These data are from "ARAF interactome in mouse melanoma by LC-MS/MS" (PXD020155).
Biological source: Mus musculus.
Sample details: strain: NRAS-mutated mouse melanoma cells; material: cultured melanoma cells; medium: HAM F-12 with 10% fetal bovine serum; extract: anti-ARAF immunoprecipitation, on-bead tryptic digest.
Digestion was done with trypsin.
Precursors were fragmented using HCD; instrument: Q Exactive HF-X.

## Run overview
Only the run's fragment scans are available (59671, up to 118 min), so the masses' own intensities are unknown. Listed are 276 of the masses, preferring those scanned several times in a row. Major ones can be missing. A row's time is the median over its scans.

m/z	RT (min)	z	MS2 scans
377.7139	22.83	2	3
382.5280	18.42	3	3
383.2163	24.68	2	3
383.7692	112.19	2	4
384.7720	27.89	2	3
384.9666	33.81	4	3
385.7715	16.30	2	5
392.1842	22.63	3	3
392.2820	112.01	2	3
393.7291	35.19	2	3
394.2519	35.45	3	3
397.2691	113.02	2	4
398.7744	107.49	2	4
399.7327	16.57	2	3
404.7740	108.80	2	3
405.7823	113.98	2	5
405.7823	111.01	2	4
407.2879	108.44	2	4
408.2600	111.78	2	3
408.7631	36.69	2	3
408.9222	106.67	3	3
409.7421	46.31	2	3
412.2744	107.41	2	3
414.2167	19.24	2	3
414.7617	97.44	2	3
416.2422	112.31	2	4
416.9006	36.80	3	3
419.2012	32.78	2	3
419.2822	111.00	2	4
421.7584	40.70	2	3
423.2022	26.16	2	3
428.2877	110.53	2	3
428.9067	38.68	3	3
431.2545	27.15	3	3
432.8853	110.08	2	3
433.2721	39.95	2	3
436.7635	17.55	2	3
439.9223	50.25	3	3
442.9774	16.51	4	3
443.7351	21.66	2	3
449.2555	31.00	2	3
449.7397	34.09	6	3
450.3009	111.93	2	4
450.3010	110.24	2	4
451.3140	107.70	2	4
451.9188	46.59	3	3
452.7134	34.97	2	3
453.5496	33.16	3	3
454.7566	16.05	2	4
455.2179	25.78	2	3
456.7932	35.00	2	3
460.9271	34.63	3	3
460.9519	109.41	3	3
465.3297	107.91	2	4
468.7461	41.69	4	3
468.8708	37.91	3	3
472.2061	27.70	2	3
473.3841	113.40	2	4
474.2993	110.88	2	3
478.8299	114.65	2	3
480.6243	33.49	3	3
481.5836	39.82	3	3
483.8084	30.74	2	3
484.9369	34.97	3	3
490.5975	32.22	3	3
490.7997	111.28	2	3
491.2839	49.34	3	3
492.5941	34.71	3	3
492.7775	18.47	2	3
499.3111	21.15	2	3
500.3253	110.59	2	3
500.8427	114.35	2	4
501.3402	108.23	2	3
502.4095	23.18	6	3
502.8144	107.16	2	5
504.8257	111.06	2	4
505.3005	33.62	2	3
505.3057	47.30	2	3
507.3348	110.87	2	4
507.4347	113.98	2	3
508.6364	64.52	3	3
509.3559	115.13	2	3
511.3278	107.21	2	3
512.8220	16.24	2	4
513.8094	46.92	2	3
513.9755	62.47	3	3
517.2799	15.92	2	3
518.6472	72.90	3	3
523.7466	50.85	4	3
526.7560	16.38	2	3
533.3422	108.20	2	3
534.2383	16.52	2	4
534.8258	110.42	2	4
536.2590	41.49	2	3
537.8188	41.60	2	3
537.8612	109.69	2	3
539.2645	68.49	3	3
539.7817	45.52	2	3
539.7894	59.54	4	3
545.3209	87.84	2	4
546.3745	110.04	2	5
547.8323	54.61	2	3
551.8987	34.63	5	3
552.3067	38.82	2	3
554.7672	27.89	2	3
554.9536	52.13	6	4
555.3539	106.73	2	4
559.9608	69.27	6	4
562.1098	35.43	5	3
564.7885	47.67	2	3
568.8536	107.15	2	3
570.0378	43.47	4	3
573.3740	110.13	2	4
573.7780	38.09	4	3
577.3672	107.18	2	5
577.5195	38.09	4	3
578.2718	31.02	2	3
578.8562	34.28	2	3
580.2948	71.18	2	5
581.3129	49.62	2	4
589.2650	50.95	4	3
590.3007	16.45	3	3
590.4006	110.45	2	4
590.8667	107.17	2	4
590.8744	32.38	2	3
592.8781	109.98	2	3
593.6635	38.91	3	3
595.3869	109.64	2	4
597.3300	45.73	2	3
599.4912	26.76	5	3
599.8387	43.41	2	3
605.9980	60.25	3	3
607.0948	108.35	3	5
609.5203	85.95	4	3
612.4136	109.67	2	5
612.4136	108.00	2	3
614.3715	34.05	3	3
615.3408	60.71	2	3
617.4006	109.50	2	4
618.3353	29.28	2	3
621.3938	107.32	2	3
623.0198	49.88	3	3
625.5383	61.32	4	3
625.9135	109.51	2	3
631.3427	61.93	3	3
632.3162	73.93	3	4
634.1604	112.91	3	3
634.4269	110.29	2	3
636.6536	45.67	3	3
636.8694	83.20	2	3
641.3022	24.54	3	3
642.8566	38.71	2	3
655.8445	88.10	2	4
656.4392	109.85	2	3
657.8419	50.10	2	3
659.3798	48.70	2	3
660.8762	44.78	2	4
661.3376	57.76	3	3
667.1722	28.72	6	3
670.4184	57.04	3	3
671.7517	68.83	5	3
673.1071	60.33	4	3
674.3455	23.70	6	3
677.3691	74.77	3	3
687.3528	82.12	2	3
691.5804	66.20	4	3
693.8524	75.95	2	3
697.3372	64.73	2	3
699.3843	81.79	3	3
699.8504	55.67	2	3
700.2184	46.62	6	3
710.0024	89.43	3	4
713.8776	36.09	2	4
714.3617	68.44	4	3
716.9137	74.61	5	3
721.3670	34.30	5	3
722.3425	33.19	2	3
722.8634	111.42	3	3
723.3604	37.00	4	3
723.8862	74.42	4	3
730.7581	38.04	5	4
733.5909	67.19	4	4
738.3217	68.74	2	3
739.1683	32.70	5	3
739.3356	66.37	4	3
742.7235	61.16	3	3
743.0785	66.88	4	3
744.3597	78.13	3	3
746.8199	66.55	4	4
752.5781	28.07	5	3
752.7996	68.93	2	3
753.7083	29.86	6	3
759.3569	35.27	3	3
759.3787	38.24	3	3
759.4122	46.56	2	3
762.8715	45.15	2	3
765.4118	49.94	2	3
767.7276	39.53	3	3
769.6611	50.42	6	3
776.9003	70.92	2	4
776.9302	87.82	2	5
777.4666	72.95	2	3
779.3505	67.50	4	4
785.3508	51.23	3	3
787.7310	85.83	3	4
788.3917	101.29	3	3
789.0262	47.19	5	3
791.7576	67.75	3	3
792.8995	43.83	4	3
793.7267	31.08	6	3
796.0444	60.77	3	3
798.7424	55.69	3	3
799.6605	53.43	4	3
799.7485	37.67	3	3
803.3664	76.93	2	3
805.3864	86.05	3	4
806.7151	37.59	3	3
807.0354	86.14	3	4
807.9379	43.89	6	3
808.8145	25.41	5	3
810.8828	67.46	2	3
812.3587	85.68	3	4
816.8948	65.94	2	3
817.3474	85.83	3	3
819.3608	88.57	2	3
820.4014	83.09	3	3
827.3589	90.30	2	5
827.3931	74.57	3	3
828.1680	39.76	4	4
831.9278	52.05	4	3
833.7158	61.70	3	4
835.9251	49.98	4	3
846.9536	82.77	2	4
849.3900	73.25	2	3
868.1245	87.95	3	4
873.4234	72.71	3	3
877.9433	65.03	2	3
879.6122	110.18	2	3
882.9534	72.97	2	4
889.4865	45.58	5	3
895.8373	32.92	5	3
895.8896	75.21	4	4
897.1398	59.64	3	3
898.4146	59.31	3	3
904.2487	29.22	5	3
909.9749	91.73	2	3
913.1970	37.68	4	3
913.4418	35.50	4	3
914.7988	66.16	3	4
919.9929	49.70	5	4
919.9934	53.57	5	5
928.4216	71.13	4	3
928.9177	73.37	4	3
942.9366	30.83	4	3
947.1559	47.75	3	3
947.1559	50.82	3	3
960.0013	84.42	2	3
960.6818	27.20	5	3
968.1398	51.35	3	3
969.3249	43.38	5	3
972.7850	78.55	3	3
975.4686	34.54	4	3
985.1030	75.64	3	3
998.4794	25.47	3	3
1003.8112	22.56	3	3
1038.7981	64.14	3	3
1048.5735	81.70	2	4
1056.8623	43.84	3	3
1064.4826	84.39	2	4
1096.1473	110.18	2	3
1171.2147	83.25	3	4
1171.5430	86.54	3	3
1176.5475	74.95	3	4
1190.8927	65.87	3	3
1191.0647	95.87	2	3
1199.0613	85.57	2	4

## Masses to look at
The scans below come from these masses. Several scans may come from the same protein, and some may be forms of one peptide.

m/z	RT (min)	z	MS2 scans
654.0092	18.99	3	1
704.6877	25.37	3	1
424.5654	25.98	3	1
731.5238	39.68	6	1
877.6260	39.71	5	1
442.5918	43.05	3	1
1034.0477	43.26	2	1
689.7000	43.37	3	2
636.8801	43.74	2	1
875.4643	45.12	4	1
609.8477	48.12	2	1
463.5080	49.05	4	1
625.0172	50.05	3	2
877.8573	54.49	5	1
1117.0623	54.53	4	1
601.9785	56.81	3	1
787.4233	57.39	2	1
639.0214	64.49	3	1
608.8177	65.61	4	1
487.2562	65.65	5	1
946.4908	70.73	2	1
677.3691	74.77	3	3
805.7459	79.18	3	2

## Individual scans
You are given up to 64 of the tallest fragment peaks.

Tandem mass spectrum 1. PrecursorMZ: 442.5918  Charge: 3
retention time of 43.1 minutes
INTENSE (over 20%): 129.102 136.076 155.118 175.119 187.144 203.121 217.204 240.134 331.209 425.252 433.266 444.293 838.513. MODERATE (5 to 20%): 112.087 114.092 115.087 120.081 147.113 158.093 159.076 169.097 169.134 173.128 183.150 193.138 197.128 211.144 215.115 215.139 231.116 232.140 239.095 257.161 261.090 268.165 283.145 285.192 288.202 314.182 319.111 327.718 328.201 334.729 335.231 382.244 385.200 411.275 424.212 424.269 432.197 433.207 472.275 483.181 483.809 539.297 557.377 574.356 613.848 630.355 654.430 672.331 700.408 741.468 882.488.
Ranked matches:
  VMEKPSPLLVGR (high)
Annotated peaks: 175.119 y1 | 232.140 y2 | 331.209 y3 | 444.293 y4 | 557.377 y5 | 654.430 y6 | 327.718 y6^2 | 741.468 y7 | 838.513 y8 | 483.809 y9^2 | 613.848 y11^2 | 231.116 b2 | 385.200 b7^2 | 158.093 y1-NH3 | 215.115 y2-NH3 | 314.182 y3-NH3 | 203.121 a2 | 183.150 int(PL-CO) | 211.144 int(PL) | 261.090 int(ME) | 112.087 Imm-R-NH3

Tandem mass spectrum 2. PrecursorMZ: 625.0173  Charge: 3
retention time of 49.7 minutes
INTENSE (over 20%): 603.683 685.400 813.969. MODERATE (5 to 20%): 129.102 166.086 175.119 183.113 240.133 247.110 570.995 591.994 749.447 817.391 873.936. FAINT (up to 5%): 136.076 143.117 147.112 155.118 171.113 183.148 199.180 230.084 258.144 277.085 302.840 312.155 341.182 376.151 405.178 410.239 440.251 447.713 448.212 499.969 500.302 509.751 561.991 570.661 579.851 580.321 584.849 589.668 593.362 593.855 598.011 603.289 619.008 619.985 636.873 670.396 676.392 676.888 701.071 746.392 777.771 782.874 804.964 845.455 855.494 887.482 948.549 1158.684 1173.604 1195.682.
Ranked matches:
  VM(+15.99)EKPSPLLVGREFVR (fairly high)
Annotated peaks: 175.119 y1 | 593.362 y10^2 | 636.873 y11^2 | 685.400 y12^2 | 749.447 y13^2 | 499.969 y13^3 | 813.969 y14^2 | 887.482 y15^2 | 591.994 y15^3 | 247.110 b2 | 376.151 b3 | 746.392 y6-NH3 | 845.455 y7-NH3 | 584.849 y10-NH3^2 | 676.392 y12-H2O^2 | 676.888 y12-NH3^2 | 804.964 y14-H2O^2 | 183.113 b2-CH4SO | 312.155 b3-CH4SO | 440.251 b4-CH4SO | 603.683 precursor-CH4SO^3 | 619.008 precursor-H2O^3 | 240.133 int(EK-H2O) | 258.144 int(EK) | 277.085 int(M(+15.99)E) | 405.178 int(M(+15.99)EK) | 410.239 int(KPSP) | 500.302 y13^3+i

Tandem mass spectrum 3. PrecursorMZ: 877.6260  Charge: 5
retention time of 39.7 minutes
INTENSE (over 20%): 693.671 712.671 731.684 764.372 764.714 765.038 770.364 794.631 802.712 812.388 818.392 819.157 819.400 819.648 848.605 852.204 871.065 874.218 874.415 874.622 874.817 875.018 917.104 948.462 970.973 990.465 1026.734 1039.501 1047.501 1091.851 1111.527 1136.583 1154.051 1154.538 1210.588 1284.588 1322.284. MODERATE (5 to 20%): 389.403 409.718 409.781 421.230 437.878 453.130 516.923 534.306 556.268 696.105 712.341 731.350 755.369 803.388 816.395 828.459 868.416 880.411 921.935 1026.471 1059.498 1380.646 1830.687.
Ranked matches:
  APEYLHRFYGRNSSYVHGGVDASGKPQEAVYGQNDIHHK (fairly high)
Annotated peaks: 421.230 y3 | 534.306 y4 | 948.462 y8 | 1111.527 y9 | 556.268 y9^2 | 1210.588 y10 | 818.392 y14^2 | 1047.501 y19^2 | 731.684 y20^3 | 1154.051 y22^2 | 970.973 b16^2 | 1039.501 b17^2 | 712.341 b18^3 | 731.350 b19^3 | 764.372 b20^3 | 802.712 b21^3 | 874.415 b24^3 | 917.104 b25^3 | 1091.851 b30^3 | 1059.498 b18-NH3^2 | 874.218 precursor-NH3^5 | 712.671 b18^3+i

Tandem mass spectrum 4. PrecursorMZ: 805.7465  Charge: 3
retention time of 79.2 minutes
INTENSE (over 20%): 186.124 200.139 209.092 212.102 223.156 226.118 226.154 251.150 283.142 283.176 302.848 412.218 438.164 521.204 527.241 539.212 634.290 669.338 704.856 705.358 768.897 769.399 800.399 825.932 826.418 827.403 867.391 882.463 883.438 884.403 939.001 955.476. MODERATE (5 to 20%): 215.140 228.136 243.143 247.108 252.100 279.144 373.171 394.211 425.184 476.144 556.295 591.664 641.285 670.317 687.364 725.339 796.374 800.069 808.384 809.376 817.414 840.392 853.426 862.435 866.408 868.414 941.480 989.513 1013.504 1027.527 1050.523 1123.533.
Ranked matches:
  (-17.03)-QYYTLLNKAPEYLHRFYGR (fairly high)
Annotated peaks: 556.295 y8^2 | 669.338 y10^2 | 704.856 y11^2 | 768.897 y12^2 | 825.932 y13^2 | 882.463 y14^2 | 939.001 y15^2 | 438.164 b3 | 539.212 b4 | 817.414 y13-NH3^2 | 521.204 b4-H2O | 634.290 b5-H2O | 989.513 b8-H2O | 725.339 b12-H2O^2 | 247.108 a2 | 800.069 precursor-NH3^3 | 705.358 y11^2+i | 769.399 y12^2+i | 800.399 precursor-NH3^3+i

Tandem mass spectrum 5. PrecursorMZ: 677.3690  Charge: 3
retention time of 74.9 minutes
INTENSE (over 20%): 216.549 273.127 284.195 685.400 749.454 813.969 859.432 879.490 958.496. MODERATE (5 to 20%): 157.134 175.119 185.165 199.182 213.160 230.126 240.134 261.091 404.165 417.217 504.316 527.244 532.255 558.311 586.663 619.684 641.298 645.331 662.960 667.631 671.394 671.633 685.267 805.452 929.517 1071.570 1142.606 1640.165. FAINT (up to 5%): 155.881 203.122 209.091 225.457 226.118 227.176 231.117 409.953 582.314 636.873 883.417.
Against scan 2, the neutral mass is about 157.06 Da heavier. The peaks in common include that scan's y1, y11^2, y12^2, y13^2 and y14^2. Shifted by that mass: scan 2's b2 to 404.165 (b3 here).
Ranked matches:
  (+42.01)-MVMEKPSPLLVGREFVR (fairly high)
Annotated peaks: 175.119 y1 | 636.873 y11^2 | 685.400 y12^2 | 749.454 y13^2 | 813.969 y14^2 | 879.490 y15^2 | 586.663 y15^3 | 619.684 y16^3 | 273.127 b2 | 404.165 b3 | 805.452 y14-NH3^2 | 199.182 int(LL-CO) | 203.122 int(VM-CO) | 227.176 int(LL) | 231.117 int(VM) | 261.091 int(ME)
Likely also present: LVAIVDVIDQNR [z=2] - 213.160 b2 | 284.195 b3 | 417.217 y3 | 645.331 y5 | 859.432 y7 | 958.496 y8

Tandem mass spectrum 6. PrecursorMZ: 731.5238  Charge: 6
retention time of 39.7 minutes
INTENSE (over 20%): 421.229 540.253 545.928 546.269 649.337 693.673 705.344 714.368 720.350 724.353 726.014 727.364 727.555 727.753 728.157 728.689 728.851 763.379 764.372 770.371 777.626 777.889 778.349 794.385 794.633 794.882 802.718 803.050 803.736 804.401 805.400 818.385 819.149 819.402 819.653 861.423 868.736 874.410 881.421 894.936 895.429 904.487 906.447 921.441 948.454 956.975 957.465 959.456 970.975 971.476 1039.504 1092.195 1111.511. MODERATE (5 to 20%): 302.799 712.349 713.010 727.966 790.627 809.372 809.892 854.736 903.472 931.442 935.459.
The same neutral mass as scan 3, at another charge and at about the same time. Shared peaks include that scan's b18^3, b20^3, b21^3, b24^3, y3, y8, y9 and y14^2.
Ranked matches:
  APEYLHRFYGRNSSYVHGGVDASGKPQEAVYGQNDIHHK (fairly high)
Annotated peaks: 421.229 y3 | 649.337 y5 | 763.379 y6 | 948.454 y8 | 1111.511 y9 | 818.385 y14^2 | 545.928 y14^3 | 921.441 b15^2 | 970.975 b16^2 | 1039.504 b17^2 | 712.349 b18^3 | 764.372 b20^3 | 802.718 b21^3 | 874.410 b24^3 | 931.442 y8-NH3 | 809.372 y14-H2O^2 | 809.892 y14-NH3^2 | 728.689 precursor-NH3^6 | 728.851 precursor-NH3^6+i | 803.050 b21^3+i | 971.476 b16^2+i

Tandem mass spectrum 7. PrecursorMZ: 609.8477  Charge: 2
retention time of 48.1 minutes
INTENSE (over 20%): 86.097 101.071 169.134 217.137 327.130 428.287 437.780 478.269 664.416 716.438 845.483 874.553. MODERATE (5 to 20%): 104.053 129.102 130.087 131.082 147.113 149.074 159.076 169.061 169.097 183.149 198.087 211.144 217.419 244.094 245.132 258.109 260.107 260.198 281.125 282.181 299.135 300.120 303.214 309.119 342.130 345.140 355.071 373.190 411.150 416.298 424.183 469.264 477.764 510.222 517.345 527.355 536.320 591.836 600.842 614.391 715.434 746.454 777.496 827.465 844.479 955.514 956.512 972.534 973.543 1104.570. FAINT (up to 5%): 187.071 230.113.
Ranked matches:
  EGGTPLFTLRK (high)
Annotated peaks: 147.113 y1 | 303.214 y2 | 416.298 y3 | 517.345 y4 | 664.416 y5 | 777.496 y6 | 874.553 y7 | 437.780 y7^2 | 187.071 b2 | 244.094 b3 | 345.140 b4 | 129.102 y1-H2O | 130.087 y1-NH3 | 536.320 y10-H2O^2 | 169.061 b2-H2O | 327.130 b4-H2O | 424.183 b5-H2O | 159.076 a2 | 600.842 precursor-H2O^2 | 86.097 Imm-L/I

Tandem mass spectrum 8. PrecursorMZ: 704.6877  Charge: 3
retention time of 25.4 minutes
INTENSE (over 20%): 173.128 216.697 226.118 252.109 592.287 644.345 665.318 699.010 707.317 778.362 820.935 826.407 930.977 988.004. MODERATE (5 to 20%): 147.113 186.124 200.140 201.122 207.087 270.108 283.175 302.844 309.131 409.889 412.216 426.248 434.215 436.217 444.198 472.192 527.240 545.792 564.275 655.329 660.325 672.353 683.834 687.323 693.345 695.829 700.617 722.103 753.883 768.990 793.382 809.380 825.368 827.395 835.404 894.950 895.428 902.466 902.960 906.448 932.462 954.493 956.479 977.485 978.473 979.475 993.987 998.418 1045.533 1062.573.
Ranked matches:
  HNGYPQQPQPSPAQRPGPR (fairly high)
Annotated peaks: 426.248 y4 | 1062.573 y10 | 644.345 y12^2 | 820.935 y15^2 | 902.466 y16^2 | 930.977 y17^2 | 988.004 y18^2 | 252.109 b2 | 309.131 b3 | 472.192 b4 | 825.368 b7 | 1045.533 y10-NH3 | 979.475 y18-NH3^2 | 835.404 b15-NH3^2 | 444.198 a4 | 699.010 precursor-NH3^3 | 902.960 y16^2+i

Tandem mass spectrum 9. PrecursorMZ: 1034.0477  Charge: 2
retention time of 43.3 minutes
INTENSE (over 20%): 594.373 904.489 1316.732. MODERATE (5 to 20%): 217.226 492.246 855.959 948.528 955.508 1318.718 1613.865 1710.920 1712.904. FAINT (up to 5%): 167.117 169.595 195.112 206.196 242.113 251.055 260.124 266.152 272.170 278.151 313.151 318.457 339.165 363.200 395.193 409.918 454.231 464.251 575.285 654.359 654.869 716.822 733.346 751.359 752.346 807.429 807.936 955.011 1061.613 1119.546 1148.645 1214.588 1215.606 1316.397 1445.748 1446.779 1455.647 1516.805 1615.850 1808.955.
Ranked matches:
  SATPPPAEPASLPQEPPKPR (high)
Annotated peaks: 272.170 y2 | 594.373 y5 | 948.528 y8 | 1061.613 y9 | 1148.645 y10 | 1316.732 y12 | 1516.805 y14 | 1613.865 y15 | 807.429 y15^2 | 1710.920 y16 | 855.959 y16^2 | 904.489 y17^2 | 955.011 y18^2 | 260.124 b3 | 454.231 b5 | 751.359 b8 | 242.113 b3-H2O | 339.165 b4-H2O | 733.346 b8-H2O | 167.117 int(PP-CO) | 195.112 int(PP) | 266.152 int(PPA) | 363.200 int(PPPA) | 395.193 int(PPAE) | 492.246 int(PPPAE) | 807.936 y15^2+i | 955.508 y18^2+i

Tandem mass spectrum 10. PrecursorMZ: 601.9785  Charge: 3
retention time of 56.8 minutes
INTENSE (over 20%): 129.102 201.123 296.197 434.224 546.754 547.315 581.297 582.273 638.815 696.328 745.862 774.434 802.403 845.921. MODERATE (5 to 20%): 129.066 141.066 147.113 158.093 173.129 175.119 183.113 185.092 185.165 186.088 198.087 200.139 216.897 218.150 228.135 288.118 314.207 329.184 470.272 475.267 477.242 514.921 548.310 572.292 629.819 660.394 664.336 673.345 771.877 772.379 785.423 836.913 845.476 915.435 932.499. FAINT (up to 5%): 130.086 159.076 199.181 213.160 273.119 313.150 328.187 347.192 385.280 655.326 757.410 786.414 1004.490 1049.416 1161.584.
Ranked matches:
  ISLVDLAGSERADSSGAR (high)
Annotated peaks: 175.119 y1 | 477.242 y5 | 546.754 y11^2 | 582.273 y12^2 | 638.815 y13^2 | 696.328 y14^2 | 745.862 y15^2 | 802.403 y16^2 | 845.921 y17^2 | 201.123 b2 | 314.207 b3 | 158.093 y1-NH3 | 836.913 y17-H2O^2 | 183.113 b2-H2O | 296.197 b3-H2O | 173.129 a2 | 129.066 int(AG) | 185.165 int(LV-CO) | 213.160 int(LV) | 328.187 int(LVD) | 329.184 int(LAGS)

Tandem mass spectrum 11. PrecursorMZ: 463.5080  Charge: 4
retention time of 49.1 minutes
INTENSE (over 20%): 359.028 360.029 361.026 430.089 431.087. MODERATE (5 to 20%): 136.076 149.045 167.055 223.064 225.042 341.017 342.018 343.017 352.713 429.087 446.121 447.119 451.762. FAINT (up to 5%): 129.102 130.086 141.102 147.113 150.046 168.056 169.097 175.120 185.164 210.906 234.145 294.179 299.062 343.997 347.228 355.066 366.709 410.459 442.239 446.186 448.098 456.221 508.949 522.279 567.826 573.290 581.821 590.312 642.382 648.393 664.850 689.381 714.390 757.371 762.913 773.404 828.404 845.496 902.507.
Ranked matches:
  VREHPILGPYVQDLSK (fairly high)
Annotated peaks: 147.113 y1 | 234.145 y2 | 347.228 y3 | 590.312 y5 | 689.381 y6 | 522.279 b4 | 366.709 b6^2 | 845.496 b7 | 451.762 b8^2 | 581.821 b10^2 | 129.102 y1-H2O | 130.086 y1-NH3 | 573.290 y5-NH3 | 136.076 Imm-Y

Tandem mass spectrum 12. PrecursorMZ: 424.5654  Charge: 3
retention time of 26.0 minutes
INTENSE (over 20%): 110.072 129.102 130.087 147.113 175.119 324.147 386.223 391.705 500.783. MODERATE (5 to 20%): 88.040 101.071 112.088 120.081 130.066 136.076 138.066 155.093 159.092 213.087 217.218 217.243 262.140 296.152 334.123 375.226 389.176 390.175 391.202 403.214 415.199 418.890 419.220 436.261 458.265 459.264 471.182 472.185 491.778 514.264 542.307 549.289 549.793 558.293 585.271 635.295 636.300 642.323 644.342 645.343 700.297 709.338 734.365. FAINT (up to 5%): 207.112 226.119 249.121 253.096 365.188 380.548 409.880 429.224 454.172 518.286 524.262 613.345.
Ranked matches:
  DRELQALRDR (fairly high)
Annotated peaks: 175.119 y1 | 436.261 y7^2 | 500.783 y8^2 | 386.223 y9^3 | 514.264 b4 | 642.323 b5 | 491.778 b8^2 | 549.289 b9^2 | 429.224 y3-NH3 | 542.307 y4-NH3 | 613.345 y5-NH3 | 249.121 b4-NH3^2 | 88.040 a1 | 418.890 precursor-NH3^3 | 101.071 Imm-Q | 112.088 Imm-R-NH3 | 549.793 b9^2+i

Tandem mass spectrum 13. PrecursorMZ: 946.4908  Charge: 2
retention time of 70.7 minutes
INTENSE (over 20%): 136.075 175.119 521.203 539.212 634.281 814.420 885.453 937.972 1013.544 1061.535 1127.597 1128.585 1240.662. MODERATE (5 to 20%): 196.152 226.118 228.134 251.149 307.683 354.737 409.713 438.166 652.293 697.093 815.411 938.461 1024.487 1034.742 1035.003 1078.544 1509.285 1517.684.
Ranked matches:
  (-17.03)-QYYTLLNKAPEYLHR (high)
Annotated peaks: 175.119 y1 | 814.420 y6 | 885.453 y7 | 1013.544 y8 | 1127.597 y9 | 1240.662 y10 | 438.166 b3 | 539.212 b4 | 652.293 b5 | 1078.544 b9 | 521.203 b4-H2O | 634.281 b5-H2O | 1061.535 b9-NH3 | 937.972 precursor-NH3^2 | 228.134 int(LN) | 251.149 int(LH) | 136.075 Imm-Y

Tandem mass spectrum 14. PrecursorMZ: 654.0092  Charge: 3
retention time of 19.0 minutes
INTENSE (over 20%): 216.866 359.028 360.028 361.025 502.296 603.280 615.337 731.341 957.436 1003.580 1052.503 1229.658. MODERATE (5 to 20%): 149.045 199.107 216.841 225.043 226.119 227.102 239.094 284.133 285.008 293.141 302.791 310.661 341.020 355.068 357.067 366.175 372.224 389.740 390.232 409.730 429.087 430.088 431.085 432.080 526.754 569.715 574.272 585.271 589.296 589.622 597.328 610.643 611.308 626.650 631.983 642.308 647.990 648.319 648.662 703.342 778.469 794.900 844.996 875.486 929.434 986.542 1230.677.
Ranked matches:
  SRGGGSTQPEPQHLRPQK (fairly high)
Annotated peaks: 372.224 y3 | 778.469 y6 | 389.740 y6^2 | 1003.580 y8 | 502.296 y8^2 | 1229.658 y10 | 615.337 y10^2 | 603.280 b7 | 731.341 b8 | 366.175 b8^2 | 957.436 b10 | 794.900 b15^2 | 986.542 y8-NH3 | 284.133 b3-NH3 | 585.271 b7-H2O | 293.141 b7-H2O^2 | 199.107 int(PE-CO) | 226.119 int(QP) | 227.102 int(PE)

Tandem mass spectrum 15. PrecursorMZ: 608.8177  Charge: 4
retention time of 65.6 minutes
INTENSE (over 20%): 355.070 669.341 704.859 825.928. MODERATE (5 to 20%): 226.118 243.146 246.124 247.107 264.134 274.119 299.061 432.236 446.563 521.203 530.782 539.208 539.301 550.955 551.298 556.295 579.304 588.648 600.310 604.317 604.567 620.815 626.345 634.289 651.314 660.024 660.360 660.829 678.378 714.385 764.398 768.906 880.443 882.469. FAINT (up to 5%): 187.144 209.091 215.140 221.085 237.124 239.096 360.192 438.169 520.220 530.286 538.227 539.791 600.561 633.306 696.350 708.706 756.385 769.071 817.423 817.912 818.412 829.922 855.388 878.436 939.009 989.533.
Against scan 4, the neutral mass is about 17.02 Da heavier. Recurring here: scan 4's y8^2, y10^2, y11^2, y12^2, y13^2, y14^2 and y15^2.
Ranked matches:
  QYYTLLNKAPEYLHRFYGR (high)
Annotated peaks: 556.295 y8^2 | 620.815 y9^2 | 669.341 y10^2 | 446.563 y10^3 | 704.859 y11^2 | 768.906 y12^2 | 825.928 y13^2 | 550.955 y13^3 | 882.469 y14^2 | 588.648 y14^3 | 939.009 y15^2 | 626.345 y15^3 | 989.533 y16^2 | 660.024 y16^3 | 714.385 y17^3 | 818.412 y6-NH3 | 660.829 y10-NH3^2 | 696.350 y11-NH3^2 | 817.423 y13-NH3^2 | 274.119 b2-H2O | 438.169 b3-NH3 | 538.227 b4-H2O | 539.208 b4-NH3 | 651.314 b5-H2O | 764.398 b6-H2O | 878.436 b7-H2O | 264.134 a2 | 604.317 precursor-H2O^4 | 604.567 precursor-NH3^4 | 187.144 int(TL-CO) | 215.140 int(TL) | 243.146 int(NK) | 660.360 y16^3+i

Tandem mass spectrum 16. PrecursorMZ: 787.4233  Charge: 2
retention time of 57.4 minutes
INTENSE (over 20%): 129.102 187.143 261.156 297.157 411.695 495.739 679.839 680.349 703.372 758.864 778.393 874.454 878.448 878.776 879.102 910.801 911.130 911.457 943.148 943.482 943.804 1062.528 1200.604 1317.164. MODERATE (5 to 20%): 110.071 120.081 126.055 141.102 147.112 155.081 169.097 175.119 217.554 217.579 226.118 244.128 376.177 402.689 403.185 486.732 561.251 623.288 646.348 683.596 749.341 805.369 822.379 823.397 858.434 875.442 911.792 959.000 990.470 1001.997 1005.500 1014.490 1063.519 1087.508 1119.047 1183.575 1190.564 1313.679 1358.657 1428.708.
Ranked matches:
  EFVRQYYTLLNK (fairly high)
Annotated peaks: 147.112 y1 | 261.156 y2 | 823.397 b6 | 1087.508 b8 | 1200.604 b9 | 1313.679 b10 | 129.102 y1-H2O | 244.128 y2-NH3 | 1183.575 b9-NH3 | 120.081 Imm-F
Likely also present: QQHQTQAVSVPPPGLESFSSLAKPRESTAGDGPSTVSR [z=5] - 175.119 y1 | 623.288 b5 | 646.348 y6 | 703.372 y7 | 822.379 b7

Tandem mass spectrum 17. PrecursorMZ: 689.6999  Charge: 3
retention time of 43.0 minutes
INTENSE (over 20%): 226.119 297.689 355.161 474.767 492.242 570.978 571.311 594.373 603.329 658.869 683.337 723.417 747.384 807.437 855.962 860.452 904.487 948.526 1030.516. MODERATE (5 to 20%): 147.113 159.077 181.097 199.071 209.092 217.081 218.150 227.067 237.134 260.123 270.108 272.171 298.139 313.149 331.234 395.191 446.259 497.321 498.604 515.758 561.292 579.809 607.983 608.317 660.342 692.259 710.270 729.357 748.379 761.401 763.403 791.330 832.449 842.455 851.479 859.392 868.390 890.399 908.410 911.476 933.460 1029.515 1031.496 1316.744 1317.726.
Same neutral mass as scan 9, in a different charge state and at about the same time. The peaks in common include that scan's b3, y2, y5, y8, y12, y15^2, y16^2 and y17^2.
Ranked matches:
  SATPPPAEPASLPQEPPKPR (high)
Annotated peaks: 272.171 y2 | 497.321 y4 | 594.373 y5 | 297.689 y5^2 | 723.417 y6 | 851.479 y7 | 948.526 y8 | 474.767 y8^2 | 1316.744 y12 | 658.869 y12^2 | 807.437 y15^2 | 855.962 y16^2 | 904.487 y17^2 | 603.329 y17^3 | 159.077 b2 | 260.123 b3 | 226.119 int(PQ) | 298.139 int(PAE) | 355.161 int(PQE) | 395.191 int(PPAE) | 492.242 int(PPPAE)

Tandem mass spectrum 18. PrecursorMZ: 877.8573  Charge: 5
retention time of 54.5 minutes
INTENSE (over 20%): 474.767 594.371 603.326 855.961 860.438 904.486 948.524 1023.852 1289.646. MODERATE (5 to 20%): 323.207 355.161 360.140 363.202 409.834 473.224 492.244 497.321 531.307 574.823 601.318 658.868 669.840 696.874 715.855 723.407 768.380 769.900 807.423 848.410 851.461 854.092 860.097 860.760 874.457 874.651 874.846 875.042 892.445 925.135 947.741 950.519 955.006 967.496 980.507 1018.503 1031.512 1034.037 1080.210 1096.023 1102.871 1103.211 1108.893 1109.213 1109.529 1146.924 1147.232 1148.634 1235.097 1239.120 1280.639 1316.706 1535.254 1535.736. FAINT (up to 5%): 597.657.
Against scan 9, the neutral mass is about 2318.17 Da heavier. Shared peaks include scan 9's y5, y8, y10, y12, y15^2, y16^2, y17^2 and y18^2.
Ranked matches:
  TEELKPQVEEKHLEELEEKSATPPPAEPASLPQEPPKPR (fairly high)
Annotated peaks: 497.321 y4 | 594.371 y5 | 723.407 y6 | 851.461 y7 | 948.524 y8 | 474.767 y8^2 | 531.307 y9^2 | 1148.634 y10 | 574.823 y10^2 | 1316.706 y12 | 658.868 y12^2 | 807.423 y15^2 | 855.961 y16^2 | 904.486 y17^2 | 603.326 y17^3 | 955.006 y18^2 | 1034.037 y20^2 | 360.140 b3 | 473.224 b4 | 601.318 b5 | 1031.512 b17^2 | 1096.023 b18^2 | 1239.120 b21^2 | 1289.646 b22^2 | 860.097 b22^3 | 892.445 b23^3 | 1535.254 b27^2 | 1023.852 b27^3 | 1108.893 b30^3 | 715.855 b12-H2O^2 | 1280.639 b22-H2O^2 | 874.457 precursor-NH3^5 | 323.207 int(PPK) | 355.161 int(PQE) | 363.202 int(PPPA) | 492.244 int(PPPAE) | 860.438 b22^3+i | 874.651 precursor-NH3^5+i | 874.846 precursor-NH3^5+2i | 875.042 precursor-NH3^5+3i

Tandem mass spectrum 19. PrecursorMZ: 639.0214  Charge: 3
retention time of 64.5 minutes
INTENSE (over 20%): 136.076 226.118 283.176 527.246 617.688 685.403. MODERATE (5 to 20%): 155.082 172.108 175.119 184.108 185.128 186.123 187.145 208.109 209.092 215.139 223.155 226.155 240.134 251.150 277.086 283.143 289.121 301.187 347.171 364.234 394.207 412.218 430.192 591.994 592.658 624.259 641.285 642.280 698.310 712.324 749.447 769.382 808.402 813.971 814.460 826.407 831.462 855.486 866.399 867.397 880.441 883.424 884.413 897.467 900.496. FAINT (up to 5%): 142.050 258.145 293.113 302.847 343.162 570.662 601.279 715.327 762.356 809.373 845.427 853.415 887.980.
Against scan 2, this peptide measures about 42.01 Da heavier. The peaks in common include scan 2's y1, y12^2, y13^2, y14^2 and y15^3. Shifted by that mass: scan 2's b2 to 289.121.
Ranked matches:
  (+42.01)-VM(+15.99)EKPSPLLVGREFVR (fairly high)
Annotated peaks: 175.119 y1 | 685.403 y12^2 | 749.447 y13^2 | 813.971 y14^2 | 591.994 y15^3 | 289.121 b2 | 617.688 precursor-CH4SO^3

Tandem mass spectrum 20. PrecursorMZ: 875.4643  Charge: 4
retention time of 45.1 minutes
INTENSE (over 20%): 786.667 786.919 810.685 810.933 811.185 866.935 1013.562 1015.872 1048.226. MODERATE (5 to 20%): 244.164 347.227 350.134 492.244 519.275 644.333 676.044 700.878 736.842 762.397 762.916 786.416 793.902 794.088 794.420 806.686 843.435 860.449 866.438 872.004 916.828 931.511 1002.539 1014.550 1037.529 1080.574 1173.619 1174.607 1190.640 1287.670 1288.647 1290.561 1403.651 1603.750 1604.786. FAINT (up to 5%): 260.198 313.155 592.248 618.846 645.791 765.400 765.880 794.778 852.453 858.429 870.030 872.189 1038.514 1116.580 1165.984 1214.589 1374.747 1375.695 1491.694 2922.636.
Relative to scan 17, the neutral mass is about 1431.75 Da heavier. Shifted by that mass, divided by the ion's charge: that scan's y5^2 to 1013.562 (y18^2 here), y8^2 to 1190.640 (y21^2 here), y12^2 to 1374.747 (y25^2 here), y17^3 to 1080.574 (y30^3 here).
Ranked matches:
  SATPPPAEPASLPQEPPKPRVDAKPEVQSQPPR (fairly high)
Annotated peaks: 1037.529 y9 | 519.275 y9^2 | 618.846 y11^2 | 852.453 y15^2 | 1013.562 y18^2 | 676.044 y18^3 | 1190.640 y21^2 | 794.088 y21^3 | 1374.747 y25^2 | 916.828 y25^3 | 1015.872 y28^3 | 1048.226 y29^3 | 1080.574 y30^3 | 810.685 y30^4 | 794.420 y7-NH3 | 492.244 int(PPPAE) | 810.933 y30^4+i | 811.185 y30^4+2i

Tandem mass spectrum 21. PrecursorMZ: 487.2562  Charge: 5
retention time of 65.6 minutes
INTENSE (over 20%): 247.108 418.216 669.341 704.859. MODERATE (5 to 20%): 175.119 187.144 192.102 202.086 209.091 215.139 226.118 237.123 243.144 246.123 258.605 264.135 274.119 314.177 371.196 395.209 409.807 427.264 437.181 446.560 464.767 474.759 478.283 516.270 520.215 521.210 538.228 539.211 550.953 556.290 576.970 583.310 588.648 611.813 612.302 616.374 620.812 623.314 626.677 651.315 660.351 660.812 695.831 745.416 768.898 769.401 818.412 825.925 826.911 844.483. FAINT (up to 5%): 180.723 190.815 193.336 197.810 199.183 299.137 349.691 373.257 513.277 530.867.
The same neutral mass as scan 15, at another charge and at about the same time. Recurring here: that scan's y9^2, y10^2, y10^3, y11^2, y12^2, y13^2, y13^3 and y14^3.
Ranked matches:
  QYYTLLNKAPEYLHRFYGR (high)
Annotated peaks: 175.119 y1 | 395.209 y3 | 349.691 y5^2 | 418.216 y6^2 | 474.759 y7^2 | 556.290 y8^2 | 371.196 y8^3 | 620.812 y9^2 | 669.341 y10^2 | 446.560 y10^3 | 704.859 y11^2 | 768.898 y12^2 | 825.925 y13^2 | 550.953 y13^3 | 588.648 y14^3 | 818.412 y6-NH3 | 611.813 y9-H2O^2 | 612.302 y9-NH3^2 | 274.119 b2-H2O | 437.181 b3-H2O | 538.228 b4-H2O | 539.211 b4-NH3 | 651.315 b5-H2O | 264.135 a2 | 187.144 int(TL-CO) | 215.139 int(TL) | 243.144 int(NK) | 427.264 int(LNKA) | 769.401 y12^2+i

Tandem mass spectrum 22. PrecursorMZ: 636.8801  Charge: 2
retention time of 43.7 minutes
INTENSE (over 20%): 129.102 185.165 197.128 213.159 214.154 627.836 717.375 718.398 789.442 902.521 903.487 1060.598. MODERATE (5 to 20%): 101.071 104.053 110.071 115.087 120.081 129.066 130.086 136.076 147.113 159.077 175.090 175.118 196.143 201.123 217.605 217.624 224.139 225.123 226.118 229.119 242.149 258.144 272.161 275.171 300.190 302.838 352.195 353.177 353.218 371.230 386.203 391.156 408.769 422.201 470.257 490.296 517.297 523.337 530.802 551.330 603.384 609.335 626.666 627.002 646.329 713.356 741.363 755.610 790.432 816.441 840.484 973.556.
Ranked matches:
  VISALADLQSKK (high)
Annotated peaks: 147.113 y1 | 490.296 y4 | 603.384 y5 | 718.398 y6 | 789.442 y7 | 902.521 y8 | 973.556 y9 | 1060.598 y10 | 530.802 y10^2 | 213.159 b2 | 300.190 b3 | 371.230 b4 | 129.102 y1-H2O | 130.086 y1-NH3 | 353.218 b4-H2O | 185.165 a2 | 159.077 int(SA) | 201.123 int(IS) | 214.154 int(LQ-CO) | 229.119 int(DL) | 242.149 int(LQ) | 272.161 int(ISA) | 101.071 Imm-Q

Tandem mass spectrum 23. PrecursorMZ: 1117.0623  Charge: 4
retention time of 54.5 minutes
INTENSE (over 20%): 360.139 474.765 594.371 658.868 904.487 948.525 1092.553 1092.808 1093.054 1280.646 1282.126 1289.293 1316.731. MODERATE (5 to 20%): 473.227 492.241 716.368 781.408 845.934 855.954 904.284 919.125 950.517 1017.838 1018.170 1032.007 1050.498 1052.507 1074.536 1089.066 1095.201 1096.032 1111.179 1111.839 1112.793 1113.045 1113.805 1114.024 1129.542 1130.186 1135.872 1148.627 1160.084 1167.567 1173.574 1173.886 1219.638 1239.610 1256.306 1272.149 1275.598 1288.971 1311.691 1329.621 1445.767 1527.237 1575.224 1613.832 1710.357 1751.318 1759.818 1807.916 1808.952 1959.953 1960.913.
Ranked matches:
  TEELKPQVEEKHLEELEEKS(+79.97)ATPPPAEPASLPQEPPKPR (low)
  TEELKPQVEEKHLEELEEKSAT(+79.97)PPPAEPASLPQEPPKPR (very low)
Annotated peaks, assuming the first: 594.371 y5 | 948.525 y8 | 474.765 y8^2 | 1148.627 y10 | 1316.731 y12 | 658.868 y12^2 | 1445.767 y13 | 855.954 y16^2 | 904.487 y17^2 | 1288.971 y34^3 | 360.139 b3 | 473.227 b4 | 1311.691 b11 | 781.408 b13^2 | 845.934 b14^2 | 1096.032 b18^2 | 1160.084 b19^2 | 1329.621 b22^2 | 1575.224 b27^2 | 1050.498 b27^3 | 1280.646 b22-H3PO4^2 | 1710.357 b31-H3PO4^2 | 1092.553 precursor-H3PO4^4 | 1112.793 precursor-NH3^4 | 492.241 int(PPPAE) | 1092.808 precursor-H3PO4^4+i | 1093.054 precursor-H3PO4^4+2i | 1113.045 precursor-NH3^4+i

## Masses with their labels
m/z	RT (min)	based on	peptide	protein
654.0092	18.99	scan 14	SRGGGSTQPEPQHLRPQK	Kif1c
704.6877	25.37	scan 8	HNGYPQQPQPSPAQRPGPR	Kif1c
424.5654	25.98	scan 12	DRELQALRDR	Kif1c
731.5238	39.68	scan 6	APEYLHRFYGRNSSYVHGGVDASGKPQEAVYGQNDIHHK	G3bp2
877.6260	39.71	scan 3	APEYLHRFYGRNSSYVHGGVDASGKPQEAVYGQNDIHHK	G3bp2
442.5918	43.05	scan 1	VMEKPSPLLVGR	G3bp2 (or a close relative)
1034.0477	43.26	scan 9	SATPPPAEPASLPQEPPKPR	a variant or close relative of G3bp2
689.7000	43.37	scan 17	SATPPPAEPASLPQEPPKPR	a variant or close relative of G3bp2
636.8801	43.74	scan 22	VISALADLQSKK	Kif1c
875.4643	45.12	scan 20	SATPPPAEPASLPQEPPKPRVDAKPEVQSQPPR	a variant or close relative of G3bp2
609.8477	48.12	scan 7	EGGTPLFTLRK	Dlst
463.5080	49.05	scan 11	VREHPILGPYVQDLSK	Kif1c
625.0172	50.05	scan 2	VM(+15.99)EKPSPLLVGREFVR	G3bp2 (or a close relative)
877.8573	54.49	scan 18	TEELKPQVEEKHLEELEEKSATPPPAEPASLPQEPPKPR	a variant or close relative of G3bp2
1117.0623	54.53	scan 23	TEELKPQVEEKHLEELEEKS(+79.97)ATPPPAEPASLPQEPPKPR (site uncertain)	a variant or close relative of G3bp2
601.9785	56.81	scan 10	ISLVDLAGSERADSSGAR	Kif1c
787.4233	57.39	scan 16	EFVRQYYTLLNK	G3bp2
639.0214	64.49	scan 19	(+42.01)-VM(+15.99)EKPSPLLVGREFVR	G3bp2 (or a close relative)
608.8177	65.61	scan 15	QYYTLLNKAPEYLHRFYGR	G3bp2
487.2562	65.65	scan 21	QYYTLLNKAPEYLHRFYGR	G3bp2
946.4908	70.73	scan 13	(-17.03)-QYYTLLNKAPEYLHR	G3bp2
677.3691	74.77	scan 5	(+42.01)-MVMEKPSPLLVGREFVR	G3bp2 (or a close relative)
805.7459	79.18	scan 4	(-17.03)-QYYTLLNKAPEYLHRFYGR	G3bp2

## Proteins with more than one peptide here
- Scans 1, 2, 3, 4, 5, 6, 9, 13, 15, 16, 17, 18, 19, 20, 21 and 23: 10 peptides of Ras GTPase-activating protein-binding protein 2 (G3bp2, P97379) or of its close relatives.
- Scans 8, 10, 11, 12, 14 and 22: 6 peptides of Kinesin-like protein KIF1C (Kif1c, O35071). These scans cover residues 168-183, 244-261, 281-292, 854-863 and 1038-1074 of its 1100 residues.